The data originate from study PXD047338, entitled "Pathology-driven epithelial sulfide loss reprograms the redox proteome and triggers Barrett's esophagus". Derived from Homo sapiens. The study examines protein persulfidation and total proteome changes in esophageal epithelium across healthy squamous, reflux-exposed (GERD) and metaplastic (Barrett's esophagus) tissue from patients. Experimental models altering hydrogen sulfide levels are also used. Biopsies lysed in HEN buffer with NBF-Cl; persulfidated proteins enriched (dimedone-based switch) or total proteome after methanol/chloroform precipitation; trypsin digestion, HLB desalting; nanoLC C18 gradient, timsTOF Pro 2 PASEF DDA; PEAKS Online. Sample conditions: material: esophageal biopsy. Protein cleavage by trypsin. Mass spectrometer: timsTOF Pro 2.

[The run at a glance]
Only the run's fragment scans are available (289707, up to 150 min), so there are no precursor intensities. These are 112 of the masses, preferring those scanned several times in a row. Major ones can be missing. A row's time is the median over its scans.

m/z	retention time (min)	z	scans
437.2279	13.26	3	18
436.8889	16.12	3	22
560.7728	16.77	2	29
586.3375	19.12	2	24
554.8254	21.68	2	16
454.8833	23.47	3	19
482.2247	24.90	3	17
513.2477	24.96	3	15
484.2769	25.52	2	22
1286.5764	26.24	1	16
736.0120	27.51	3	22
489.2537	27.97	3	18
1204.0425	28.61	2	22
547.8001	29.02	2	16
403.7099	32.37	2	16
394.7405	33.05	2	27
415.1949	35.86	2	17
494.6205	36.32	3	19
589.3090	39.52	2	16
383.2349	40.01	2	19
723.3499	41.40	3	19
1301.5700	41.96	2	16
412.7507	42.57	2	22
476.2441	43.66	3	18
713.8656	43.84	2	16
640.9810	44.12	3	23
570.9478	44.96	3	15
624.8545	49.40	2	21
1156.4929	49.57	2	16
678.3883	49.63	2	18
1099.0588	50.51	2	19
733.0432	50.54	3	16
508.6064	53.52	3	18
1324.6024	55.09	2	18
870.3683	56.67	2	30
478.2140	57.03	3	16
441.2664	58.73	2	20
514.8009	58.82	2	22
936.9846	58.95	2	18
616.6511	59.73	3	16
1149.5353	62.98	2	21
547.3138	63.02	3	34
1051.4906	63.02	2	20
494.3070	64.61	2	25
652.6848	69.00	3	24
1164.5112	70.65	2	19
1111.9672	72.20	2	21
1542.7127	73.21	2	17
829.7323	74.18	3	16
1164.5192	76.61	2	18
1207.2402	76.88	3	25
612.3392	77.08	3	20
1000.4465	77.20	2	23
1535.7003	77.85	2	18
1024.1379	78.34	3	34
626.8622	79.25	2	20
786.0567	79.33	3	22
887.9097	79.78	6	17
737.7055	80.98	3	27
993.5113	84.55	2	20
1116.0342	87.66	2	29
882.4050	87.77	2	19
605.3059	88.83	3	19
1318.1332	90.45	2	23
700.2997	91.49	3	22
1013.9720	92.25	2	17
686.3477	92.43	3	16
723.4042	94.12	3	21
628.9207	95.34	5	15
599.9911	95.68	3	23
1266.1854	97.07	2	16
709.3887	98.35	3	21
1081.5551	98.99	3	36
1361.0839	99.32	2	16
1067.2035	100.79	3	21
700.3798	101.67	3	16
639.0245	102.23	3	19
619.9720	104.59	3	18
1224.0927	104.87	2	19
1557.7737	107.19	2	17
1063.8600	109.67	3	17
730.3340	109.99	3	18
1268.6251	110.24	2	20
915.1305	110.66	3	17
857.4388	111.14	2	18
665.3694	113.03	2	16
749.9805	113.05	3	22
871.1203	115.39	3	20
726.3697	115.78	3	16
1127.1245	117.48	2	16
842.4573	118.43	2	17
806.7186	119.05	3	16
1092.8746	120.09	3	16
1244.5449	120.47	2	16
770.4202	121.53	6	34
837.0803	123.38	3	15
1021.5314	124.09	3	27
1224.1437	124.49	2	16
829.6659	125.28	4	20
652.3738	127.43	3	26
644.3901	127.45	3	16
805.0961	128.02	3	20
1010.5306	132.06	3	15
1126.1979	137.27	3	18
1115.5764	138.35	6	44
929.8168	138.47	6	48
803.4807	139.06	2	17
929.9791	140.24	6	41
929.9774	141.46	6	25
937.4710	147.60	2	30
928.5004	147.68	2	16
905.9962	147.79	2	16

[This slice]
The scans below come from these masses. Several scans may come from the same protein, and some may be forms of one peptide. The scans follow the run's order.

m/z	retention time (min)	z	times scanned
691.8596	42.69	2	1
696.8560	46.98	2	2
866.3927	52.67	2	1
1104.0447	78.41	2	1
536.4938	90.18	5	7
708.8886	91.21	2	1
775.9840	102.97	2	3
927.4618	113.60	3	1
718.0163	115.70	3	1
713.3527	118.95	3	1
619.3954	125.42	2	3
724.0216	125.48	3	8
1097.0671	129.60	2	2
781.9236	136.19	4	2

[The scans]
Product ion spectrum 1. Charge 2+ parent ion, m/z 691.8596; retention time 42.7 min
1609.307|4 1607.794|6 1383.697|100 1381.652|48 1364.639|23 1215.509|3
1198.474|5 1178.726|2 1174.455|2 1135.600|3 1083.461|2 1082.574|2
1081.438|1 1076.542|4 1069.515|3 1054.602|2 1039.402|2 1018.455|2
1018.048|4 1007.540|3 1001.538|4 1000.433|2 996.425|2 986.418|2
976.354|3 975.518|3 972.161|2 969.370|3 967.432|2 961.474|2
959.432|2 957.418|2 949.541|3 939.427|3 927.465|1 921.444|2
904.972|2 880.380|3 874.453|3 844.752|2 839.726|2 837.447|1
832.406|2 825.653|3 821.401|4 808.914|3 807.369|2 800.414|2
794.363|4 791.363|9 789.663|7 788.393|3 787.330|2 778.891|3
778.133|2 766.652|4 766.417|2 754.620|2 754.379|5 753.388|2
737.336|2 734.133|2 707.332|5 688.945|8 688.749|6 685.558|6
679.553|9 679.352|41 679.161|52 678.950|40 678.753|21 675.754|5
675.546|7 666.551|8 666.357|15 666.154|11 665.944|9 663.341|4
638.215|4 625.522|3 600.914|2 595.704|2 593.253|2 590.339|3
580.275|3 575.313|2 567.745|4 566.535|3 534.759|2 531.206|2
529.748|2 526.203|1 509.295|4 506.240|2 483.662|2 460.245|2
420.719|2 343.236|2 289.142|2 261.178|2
Matches: unidentified

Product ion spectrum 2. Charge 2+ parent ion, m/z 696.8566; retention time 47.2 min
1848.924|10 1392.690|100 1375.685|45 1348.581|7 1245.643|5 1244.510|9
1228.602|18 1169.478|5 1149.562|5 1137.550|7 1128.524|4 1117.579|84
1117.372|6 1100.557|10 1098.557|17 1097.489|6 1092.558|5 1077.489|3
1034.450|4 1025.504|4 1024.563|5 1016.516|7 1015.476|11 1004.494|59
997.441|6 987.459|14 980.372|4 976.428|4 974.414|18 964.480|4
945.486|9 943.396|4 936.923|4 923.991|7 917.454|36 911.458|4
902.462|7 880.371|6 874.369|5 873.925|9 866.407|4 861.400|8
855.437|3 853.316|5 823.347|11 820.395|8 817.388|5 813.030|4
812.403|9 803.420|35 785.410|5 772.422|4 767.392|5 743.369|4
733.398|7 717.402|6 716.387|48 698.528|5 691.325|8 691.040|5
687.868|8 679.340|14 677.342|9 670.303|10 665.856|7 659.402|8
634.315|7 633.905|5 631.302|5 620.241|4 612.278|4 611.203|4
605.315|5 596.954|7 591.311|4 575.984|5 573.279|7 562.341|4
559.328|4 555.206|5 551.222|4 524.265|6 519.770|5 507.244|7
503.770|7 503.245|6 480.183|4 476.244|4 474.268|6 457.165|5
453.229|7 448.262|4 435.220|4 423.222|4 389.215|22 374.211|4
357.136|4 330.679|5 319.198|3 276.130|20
Matches:
1. FQLSNSGPNSTIK (near certain, 99%)
Source protein: Extended synaptotagmin-2 (ESYT2, A0FGR8)
Identified fragments: b2+ = 276.130, b3+ = 389.215, b4+ = 476.244, y7+ = 716.387, y8-H2O+ = 785.410, y8+ = 803.420, y9+ = 917.454, y10-NH3+ = 987.459, y10+ = 1004.494, y11-NH3+ = 1100.557, y11+ = 1117.579, b12-H2O+ = 1228.602, y12+ = 1245.643

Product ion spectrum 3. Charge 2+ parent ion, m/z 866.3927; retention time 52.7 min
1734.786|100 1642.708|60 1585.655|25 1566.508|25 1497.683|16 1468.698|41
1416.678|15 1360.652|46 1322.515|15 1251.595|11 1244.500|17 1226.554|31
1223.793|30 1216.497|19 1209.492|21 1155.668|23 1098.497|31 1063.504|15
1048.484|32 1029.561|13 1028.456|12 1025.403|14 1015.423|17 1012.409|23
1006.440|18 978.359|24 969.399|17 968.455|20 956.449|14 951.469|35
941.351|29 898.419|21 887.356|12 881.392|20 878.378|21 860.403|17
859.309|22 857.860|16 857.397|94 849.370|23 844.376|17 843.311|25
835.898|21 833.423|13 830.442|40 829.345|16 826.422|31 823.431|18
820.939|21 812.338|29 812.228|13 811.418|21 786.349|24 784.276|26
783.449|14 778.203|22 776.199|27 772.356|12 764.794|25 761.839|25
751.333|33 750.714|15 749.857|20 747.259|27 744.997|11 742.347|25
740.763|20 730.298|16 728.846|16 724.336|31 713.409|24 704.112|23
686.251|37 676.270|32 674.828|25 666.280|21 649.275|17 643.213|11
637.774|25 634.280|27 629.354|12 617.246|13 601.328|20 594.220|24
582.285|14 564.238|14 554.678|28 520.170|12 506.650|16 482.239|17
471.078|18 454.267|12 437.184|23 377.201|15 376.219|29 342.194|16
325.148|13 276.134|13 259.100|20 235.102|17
Matches:
1. AYAAEQM[Oxidation]EGFELQTK (very likely, 90%)
Source protein: GRIP and coiled-coil domain-containing protein 1 (GCC1, Q96CN9)
Identified fragments: b2+ = 235.102, y3+ = 376.219, y5-NH3+ = 601.328, b6-NH3+ = 617.246, b6+ = 634.280, precursor-H2O++ = 857.397, precursor-NH3++ = 857.860, y8+ = 951.469, y9+ = 1098.497, y10+ = 1226.554, y13+ = 1497.683, b14+ = 1585.655, y14-H2O+ = 1642.708

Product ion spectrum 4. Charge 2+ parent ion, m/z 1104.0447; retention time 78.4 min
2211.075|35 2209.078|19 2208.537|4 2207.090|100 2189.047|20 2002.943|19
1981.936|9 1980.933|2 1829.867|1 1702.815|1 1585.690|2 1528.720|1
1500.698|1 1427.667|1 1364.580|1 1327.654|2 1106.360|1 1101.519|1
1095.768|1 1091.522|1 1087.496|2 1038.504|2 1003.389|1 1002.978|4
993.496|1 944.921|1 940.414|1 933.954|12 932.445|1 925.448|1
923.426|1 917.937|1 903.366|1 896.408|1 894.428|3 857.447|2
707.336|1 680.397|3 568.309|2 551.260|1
Matches:
1. ILDPQINNNFGQSNTYQLK (toss-up, 60%)
2. anything else (toss-up, 40%)
Source protein: Transmembrane protease serine 11A (TMPRSS11A, Q6ZMR5), if the peptide is right
Identified fragments: b6+ = 680.397, y12++ = 707.336, y9+ = 1038.504, y17+ = 1980.933

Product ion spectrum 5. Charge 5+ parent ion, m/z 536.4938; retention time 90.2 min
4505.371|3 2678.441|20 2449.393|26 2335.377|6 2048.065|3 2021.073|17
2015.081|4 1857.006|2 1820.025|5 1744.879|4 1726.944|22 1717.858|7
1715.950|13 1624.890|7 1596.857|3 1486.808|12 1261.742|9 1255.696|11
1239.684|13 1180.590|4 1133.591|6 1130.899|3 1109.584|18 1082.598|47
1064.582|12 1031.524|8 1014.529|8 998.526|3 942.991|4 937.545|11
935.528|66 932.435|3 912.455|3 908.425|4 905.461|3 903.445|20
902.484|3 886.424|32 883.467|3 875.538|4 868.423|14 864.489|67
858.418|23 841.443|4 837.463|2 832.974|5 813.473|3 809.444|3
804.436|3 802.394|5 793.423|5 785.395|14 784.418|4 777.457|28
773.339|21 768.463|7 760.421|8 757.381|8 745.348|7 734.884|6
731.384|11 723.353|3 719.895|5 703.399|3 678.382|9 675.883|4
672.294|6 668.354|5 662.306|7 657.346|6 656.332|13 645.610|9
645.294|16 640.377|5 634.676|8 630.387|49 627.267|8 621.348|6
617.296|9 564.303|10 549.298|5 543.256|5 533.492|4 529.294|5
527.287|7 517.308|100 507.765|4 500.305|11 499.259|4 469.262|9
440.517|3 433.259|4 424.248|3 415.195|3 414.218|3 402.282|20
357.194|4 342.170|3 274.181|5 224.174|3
Matches:
1. DLKPQNLLIDDKGTIKLADFGLAR with an aluminium ion in place of three protons (+23.958 Da); the site is not settled (toss-up, 40%)
2. anything else (toss-up, 60%)
Source protein: Cyclin-dependent kinase 1 (CDK1, P06493), if the peptide is right
Identified fragments: y9-NH3++ = 499.259, y9++ = 507.765, y10++ = 564.303, y7+ = 773.339, b7+ = 809.444, b15++ = 832.974, y8-H2O+ = 868.423, y8+ = 886.424, y9+ = 1014.529, y10-H2O+ = 1109.584, b10-NH3+ = 1133.591

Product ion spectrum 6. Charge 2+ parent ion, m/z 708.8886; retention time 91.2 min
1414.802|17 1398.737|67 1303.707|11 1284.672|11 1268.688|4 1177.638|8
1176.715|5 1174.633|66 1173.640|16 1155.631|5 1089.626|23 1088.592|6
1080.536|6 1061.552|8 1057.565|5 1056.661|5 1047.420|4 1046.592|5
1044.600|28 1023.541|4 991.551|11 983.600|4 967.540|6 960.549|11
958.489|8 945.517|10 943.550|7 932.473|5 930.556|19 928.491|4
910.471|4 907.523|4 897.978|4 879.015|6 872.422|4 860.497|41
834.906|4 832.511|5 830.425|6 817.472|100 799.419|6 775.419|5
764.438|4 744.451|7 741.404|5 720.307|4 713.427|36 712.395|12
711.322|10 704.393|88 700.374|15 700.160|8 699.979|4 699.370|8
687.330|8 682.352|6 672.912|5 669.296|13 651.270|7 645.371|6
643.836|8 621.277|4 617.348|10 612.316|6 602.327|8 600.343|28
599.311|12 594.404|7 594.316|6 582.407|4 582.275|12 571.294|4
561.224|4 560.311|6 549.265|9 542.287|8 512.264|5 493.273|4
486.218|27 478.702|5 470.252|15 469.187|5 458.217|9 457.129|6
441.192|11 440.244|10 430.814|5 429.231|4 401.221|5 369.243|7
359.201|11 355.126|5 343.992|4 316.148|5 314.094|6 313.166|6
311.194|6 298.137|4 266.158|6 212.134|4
Matches:
1. IEENILSSELLR isolated at M+1 (very likely, 90%)
Source protein: Desmoglein-3 (DSG3, P32926)
Identified fragments: b4-NH3+ = 469.187, b4+ = 486.218, b5-NH3+ = 582.275, b5+ = 599.311, y5-NH3+ = 600.343, y6+ = 704.393, b6+ = 712.395, b7+ = 799.419, y7+ = 817.472, y8+ = 930.556, y9+ = 1044.600, y10-H2O+ = 1155.631, y10+ = 1173.640, y10+ iso1 = 1174.633, y11-H2O+ = 1284.672

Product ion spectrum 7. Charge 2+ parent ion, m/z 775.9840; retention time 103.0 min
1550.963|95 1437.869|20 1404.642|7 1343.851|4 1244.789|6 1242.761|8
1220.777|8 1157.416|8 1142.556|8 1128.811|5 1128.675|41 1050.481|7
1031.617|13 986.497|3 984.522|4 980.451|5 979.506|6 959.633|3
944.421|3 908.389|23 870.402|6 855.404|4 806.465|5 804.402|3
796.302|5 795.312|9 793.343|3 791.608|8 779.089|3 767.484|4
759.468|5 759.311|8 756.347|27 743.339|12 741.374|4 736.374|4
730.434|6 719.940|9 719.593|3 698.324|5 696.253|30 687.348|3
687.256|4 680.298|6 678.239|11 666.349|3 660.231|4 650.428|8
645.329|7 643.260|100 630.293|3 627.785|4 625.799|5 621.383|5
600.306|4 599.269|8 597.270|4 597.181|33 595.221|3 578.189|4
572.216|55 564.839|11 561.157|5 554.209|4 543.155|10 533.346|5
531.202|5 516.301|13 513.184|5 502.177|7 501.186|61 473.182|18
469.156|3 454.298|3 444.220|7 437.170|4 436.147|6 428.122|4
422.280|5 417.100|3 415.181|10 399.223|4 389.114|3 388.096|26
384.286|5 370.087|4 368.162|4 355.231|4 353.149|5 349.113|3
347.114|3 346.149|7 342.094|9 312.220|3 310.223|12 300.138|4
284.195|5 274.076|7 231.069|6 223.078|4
Matches:
1. LPVLPPKLTLFNAK (very likely, 90%)
Source protein: Mimecan (OGN, P20774)
Identified fragments: y10++ = 564.839, y11++ = 621.383, precursor-NH3++ = 767.484, y7+ = 806.465, b9+ = 959.633, y9+ = 1031.617, y10+ = 1128.675, y13+ = 1437.869, precursor+ = 1550.963

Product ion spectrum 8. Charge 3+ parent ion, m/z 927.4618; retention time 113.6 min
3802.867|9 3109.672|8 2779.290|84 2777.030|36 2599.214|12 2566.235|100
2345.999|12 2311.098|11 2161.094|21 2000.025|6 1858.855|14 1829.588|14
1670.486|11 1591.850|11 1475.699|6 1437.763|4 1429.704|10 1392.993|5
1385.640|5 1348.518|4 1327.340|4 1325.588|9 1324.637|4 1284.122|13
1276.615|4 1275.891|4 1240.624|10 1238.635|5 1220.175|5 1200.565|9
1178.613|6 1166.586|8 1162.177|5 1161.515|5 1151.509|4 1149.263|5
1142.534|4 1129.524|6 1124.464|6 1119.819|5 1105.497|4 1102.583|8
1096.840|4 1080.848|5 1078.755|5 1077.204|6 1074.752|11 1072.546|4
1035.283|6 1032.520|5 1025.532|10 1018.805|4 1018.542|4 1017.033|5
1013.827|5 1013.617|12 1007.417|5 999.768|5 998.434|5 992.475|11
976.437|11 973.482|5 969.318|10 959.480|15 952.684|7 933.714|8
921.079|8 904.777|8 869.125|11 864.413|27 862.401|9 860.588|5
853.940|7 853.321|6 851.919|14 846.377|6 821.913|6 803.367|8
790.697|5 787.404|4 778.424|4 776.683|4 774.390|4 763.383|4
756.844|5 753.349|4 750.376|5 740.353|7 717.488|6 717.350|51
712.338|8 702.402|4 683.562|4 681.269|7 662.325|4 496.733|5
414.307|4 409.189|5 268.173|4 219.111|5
Matches:
1. LTPEEDGVKVDVIM[Oxidation]VFQFPSTEQR (very likely, 90%)
Source protein: Transmembrane protease serine 11A (TMPRSS11A, Q6ZMR5)
Identified fragments: y6+ = 717.350, b14-NH3++ = 763.383, y7+ = 864.413, y8+ = 992.475, b18++ = 1032.520, b19-NH3++ = 1072.546, b21-NH3++ = 1166.586, y10+ = 1238.635, y11+ = 1385.640, b18-CH4SO+ = 2000.025, b19+ = 2161.094, y22+ = 2566.235

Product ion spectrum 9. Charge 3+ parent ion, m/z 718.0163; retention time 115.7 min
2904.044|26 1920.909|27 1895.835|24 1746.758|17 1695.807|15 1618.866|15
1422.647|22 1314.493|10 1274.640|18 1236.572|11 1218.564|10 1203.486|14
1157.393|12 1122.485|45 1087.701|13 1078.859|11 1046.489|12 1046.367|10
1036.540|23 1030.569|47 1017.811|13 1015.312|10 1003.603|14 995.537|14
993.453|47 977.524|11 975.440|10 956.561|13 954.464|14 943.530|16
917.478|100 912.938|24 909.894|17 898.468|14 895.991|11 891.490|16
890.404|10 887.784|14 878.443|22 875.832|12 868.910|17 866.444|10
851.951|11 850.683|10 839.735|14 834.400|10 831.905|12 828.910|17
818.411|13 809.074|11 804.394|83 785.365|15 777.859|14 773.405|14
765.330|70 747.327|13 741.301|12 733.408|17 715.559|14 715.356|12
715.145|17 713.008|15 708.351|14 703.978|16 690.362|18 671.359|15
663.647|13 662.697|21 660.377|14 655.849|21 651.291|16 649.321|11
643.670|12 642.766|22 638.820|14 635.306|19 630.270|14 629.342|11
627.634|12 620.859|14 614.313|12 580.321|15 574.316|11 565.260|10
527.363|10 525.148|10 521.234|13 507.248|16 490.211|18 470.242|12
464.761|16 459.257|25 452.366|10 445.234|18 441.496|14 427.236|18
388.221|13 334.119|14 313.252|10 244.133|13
Matches:
1. RLDFTGNLIEDIEDGT[Dehydrated]FSK (long shot, 10%)
2. RLDFTGNLIEDIED[Dehydrated]GTFSK (long shot, 10%)
3. RLDFTGNLIEDIEDGTFS[Dehydrated]K (long shot, 10%)
4. RLDFTGNLIEDIE[Dehydrated]DGTFSK (long shot, 5%)
5. anything else (likely, 65%)
Source protein: Mimecan (OGN, P20774), if the peptide is right
Identified fragments (first sequence): b6+ = 690.362, y7-H2O+ = 747.327, y7+ = 765.330, b7+ = 804.394, b8+ = 917.478, y9-H2O+ = 975.440, y9+ = 993.453, b9+ = 1030.569, y10+ = 1122.485, y11-NH3+ = 1218.564, b11+ = 1274.640

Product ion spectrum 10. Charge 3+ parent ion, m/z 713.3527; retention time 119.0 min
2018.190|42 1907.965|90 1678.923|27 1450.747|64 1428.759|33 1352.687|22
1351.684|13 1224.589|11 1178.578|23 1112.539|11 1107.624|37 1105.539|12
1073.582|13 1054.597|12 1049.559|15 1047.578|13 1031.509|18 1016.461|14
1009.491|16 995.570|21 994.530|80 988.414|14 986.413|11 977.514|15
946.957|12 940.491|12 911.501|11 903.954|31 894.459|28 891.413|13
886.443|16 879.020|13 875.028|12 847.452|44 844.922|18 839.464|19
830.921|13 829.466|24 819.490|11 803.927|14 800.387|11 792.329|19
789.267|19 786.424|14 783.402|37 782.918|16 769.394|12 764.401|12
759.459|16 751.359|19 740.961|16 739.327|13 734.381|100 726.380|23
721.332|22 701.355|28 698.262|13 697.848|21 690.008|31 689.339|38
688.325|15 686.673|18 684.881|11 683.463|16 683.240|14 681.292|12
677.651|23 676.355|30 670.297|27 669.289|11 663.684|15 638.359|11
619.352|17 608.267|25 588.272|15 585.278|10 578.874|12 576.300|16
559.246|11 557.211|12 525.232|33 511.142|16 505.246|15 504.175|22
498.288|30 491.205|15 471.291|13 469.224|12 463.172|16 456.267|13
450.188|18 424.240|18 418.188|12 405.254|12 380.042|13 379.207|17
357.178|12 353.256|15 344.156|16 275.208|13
Matches:
1. ETTENLVDEIFIDSAWKK (near certain, 99%)
Source protein: Transmembrane protease serine 11A (TMPRSS11A, Q6ZMR5)
Identified fragments: y2+ = 275.208, int ENL = 357.178, y7++ = 424.240, b5-H2O+ = 557.211, y5+ = 619.352, b6-H2O+ = 670.297, y11++ = 676.355, b6+ = 688.325, y6+ = 734.381, y7-H2O+ = 829.466, y14-NH3++ = 830.921, y7+ = 847.452, y15++ = 903.954, y8-NH3+ = 977.514, y8+ = 994.530, y9+ = 1107.624, y11+ = 1351.684, y12+ = 1450.747, y16+ = 1907.965

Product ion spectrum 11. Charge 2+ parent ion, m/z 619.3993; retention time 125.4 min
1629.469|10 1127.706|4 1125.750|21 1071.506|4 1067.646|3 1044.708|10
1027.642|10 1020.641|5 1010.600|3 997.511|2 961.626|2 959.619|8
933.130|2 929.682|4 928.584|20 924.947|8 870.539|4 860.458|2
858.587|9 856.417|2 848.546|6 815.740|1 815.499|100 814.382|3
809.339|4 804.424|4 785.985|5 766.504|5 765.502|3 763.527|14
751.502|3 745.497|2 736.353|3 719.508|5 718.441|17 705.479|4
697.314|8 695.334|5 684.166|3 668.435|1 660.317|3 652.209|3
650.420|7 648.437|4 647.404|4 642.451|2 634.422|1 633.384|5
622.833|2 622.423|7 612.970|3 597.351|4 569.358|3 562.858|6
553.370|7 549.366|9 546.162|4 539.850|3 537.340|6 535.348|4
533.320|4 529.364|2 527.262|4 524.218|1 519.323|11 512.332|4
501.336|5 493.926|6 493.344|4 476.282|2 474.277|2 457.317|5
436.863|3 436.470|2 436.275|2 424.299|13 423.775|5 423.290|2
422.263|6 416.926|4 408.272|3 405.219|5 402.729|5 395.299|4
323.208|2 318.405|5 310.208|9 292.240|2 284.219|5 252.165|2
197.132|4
Relative to scan 7, the neutral mass is about 313.17 Da lighter. The peaks in common include that scan's b9+. Moved by the same mass: scan 7's y9+ to 718.441 (y6+ here), y10+ to 815.499 (y7+ here).
Matches:
1. LPVLPPKLTLF (near certain, 99%)
Source protein: Mimecan (OGN, P20774)
Identified fragments: b3+ = 310.208, int PPK = 323.208, a4+ = 395.299, b4+ = 423.290, int PKLTL = 553.370, y10++ = 562.858, int PPKLTL = 650.420, y6+ = 718.441, b7+ = 745.497, y7+ = 815.499, b8+ = 858.587, y8+ = 928.584, b9+ = 959.619, y9+ = 1027.642

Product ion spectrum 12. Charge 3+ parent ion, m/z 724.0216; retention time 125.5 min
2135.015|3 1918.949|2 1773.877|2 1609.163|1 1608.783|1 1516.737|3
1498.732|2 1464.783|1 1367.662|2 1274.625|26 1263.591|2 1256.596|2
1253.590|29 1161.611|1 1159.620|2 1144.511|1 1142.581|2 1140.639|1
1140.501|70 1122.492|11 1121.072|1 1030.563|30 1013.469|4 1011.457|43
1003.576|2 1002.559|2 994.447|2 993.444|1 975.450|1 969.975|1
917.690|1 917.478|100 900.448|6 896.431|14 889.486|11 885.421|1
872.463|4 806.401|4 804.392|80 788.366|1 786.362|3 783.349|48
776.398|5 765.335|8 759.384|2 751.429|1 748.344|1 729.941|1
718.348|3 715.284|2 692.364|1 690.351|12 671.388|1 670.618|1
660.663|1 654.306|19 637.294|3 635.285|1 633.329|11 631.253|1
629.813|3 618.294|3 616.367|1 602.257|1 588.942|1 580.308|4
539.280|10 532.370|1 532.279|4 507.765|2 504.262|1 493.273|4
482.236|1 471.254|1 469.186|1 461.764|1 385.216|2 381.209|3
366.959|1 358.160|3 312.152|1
Matches:
1. RLDFTGNLIEDIEDGTFSK (near certain, 99%)
Source protein: Mimecan (OGN, P20774)
Identified fragments: int IED = 358.160, y3+ = 381.209, b3+ = 385.216, b4+ = 532.279, y5+ = 539.280, b10++ = 580.308, y11-H2O++ = 618.294, b5+ = 633.329, y6+ = 654.306, b6+ = 690.351, precursor-NH3+++ = 718.348, y7-H2O+ = 765.335, a7+ = 776.398, y7+ = 783.349, b7+ = 804.392, a8+ = 889.486, y8+ = 896.431, b8-NH3+ = 900.448, b8+ = 917.478, y9-H2O+ = 993.444, y9-NH3+ = 994.447, y9+ = 1011.457, b9+ = 1030.563, y10-H2O+ = 1122.492, y10+ = 1140.501, b10-NH3+ = 1142.581, b10+ = 1159.620, y11+ = 1253.590, b11+ = 1274.625, b13-H2O+ = 1498.732, b13+ = 1516.737

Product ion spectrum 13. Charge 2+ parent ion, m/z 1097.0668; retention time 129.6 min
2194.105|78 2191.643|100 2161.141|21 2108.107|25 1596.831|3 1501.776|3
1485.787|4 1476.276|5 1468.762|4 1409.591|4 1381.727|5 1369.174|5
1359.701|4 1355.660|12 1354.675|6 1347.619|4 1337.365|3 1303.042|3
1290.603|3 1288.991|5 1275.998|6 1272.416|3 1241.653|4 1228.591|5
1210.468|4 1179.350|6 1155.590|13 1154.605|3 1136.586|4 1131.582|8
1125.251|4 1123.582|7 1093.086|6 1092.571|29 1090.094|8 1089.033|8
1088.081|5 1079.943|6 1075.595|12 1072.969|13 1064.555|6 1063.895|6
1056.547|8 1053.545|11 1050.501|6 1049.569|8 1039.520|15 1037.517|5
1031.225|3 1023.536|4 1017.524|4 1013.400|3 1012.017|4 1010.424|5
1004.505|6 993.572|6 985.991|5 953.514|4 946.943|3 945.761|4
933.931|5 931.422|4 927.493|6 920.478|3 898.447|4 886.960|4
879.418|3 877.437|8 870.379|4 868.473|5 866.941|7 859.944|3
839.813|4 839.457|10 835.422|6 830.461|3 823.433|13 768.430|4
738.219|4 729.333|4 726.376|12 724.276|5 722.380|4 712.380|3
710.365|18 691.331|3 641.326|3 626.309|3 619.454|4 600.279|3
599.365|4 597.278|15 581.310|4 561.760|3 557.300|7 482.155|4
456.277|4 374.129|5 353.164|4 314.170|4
Matches:
1. VAALENQISEVSELLGTYEK (very likely, 90%)
Source protein: GRIP and coiled-coil domain-containing protein 1 (GCC1, Q96CN9)
Identified fragments: y5+ = 597.278, y6+ = 710.365, b7+ = 726.376, b8+ = 839.457, y18++ = 1012.017, b10-H2O+ = 1037.517, y9+ = 1039.520, precursor-H2O++ = 1088.081, b11-H2O+ = 1136.586, b11+ = 1154.605, b12+ = 1241.653, y12+ = 1354.675, b15+ = 1596.831

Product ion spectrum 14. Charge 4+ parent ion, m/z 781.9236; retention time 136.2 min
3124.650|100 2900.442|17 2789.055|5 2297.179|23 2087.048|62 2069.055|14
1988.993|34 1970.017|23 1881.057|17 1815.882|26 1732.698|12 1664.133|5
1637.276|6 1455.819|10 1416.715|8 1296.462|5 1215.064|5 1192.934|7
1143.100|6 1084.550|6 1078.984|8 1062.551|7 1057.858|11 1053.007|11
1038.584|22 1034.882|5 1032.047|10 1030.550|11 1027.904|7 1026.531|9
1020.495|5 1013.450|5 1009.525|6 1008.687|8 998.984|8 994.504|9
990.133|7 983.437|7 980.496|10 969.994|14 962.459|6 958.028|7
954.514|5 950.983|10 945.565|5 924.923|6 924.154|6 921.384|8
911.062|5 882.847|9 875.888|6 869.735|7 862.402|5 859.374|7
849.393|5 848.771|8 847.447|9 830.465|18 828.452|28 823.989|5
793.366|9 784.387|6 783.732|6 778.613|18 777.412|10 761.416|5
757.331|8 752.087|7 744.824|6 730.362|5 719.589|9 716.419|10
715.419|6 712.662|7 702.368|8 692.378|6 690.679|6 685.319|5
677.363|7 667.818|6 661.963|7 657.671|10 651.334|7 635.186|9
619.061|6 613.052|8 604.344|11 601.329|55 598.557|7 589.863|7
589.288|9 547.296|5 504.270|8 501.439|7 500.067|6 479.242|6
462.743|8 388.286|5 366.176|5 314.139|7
Matches:
1. KLNNLTFLYLDHN[Deamidated]ALESVPLNLPESLR (toss-up, 60%)
2. KLN[Deamidated]NLTFLYLDHNALESVPLNLPESLR (long shot, 10%)
3. KLNN[Deamidated]LTFLYLDHNALESVPLNLPESLR (long shot, 10%)
4. anything else (long shot, 20%)
Source protein: Mimecan (OGN, P20774), if the peptide is right
Identified fragments (first sequence): int LDH = 366.176, y4+ = 504.270, y5+ = 601.329, y11-NH3++ = 604.344, y12++ = 677.363, precursor-H2O++++ = 777.412, y7+ = 828.452, b16++ = 950.983, b17++ = 994.504, y18++ = 1009.525, y9+ = 1038.584, b17-H2O+ = 1970.017, b18-H2O+ = 2069.055, b18+ = 2087.048, b20+ = 2297.179, precursor+ = 3124.650

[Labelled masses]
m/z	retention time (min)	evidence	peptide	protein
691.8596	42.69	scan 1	unknown	-
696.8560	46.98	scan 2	FQLSNSGPNSTIK	ESYT2
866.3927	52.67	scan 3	AYAAEQM[Oxidation]EGFELQTK	GCC1
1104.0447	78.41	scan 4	ILDPQINNNFGQSNTYQLK (uncertain)	TMPRSS11A, if the peptide is right
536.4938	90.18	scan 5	DLKPQNLLIDDKGTIKLADFGLAR with an aluminium ion in place of three protons (+23.958 Da) (unlocalised) (only a guess)	CDK1, if the peptide is right
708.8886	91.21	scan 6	IEENILSSELLR isolated at M+1	DSG3
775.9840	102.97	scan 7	LPVLPPKLTLFNAK	OGN
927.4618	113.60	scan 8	LTPEEDGVKVDVIM[Oxidation]VFQFPSTEQR	TMPRSS11A
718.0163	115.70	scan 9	RLDFTGNLIEDIEDGT[Dehydrated]FSK (only a guess)	OGN, if the peptide is right
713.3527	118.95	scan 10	ETTENLVDEIFIDSAWKK	TMPRSS11A
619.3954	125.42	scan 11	LPVLPPKLTLF	OGN
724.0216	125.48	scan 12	RLDFTGNLIEDIEDGTFSK	OGN
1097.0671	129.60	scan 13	VAALENQISEVSELLGTYEK	GCC1
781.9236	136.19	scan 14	KLNNLTFLYLDHN[Deamidated]ALESVPLNLPESLR (uncertain)	OGN, if the peptide is right

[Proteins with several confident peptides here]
- Scans 3 and 13: 2 peptides of GRIP and coiled-coil domain-containing protein 1 (GCC1, Q96CN9). These scans cover residues 279-293 and 363-382 of its 775 residues.
- Scans 7, 11 and 12: 3 peptides of Mimecan (OGN, P20774). These scans cover residues 147-165 and 182-195 of its 298 residues. Scans 9 and 14 may belong here too.
- Scans 8 and 10: 2 peptides of Transmembrane protease serine 11A (TMPRSS11A, Q6ZMR5). These scans cover residues 79-96 and 106-129 of its 418 residues. Scan 4 may belong here too.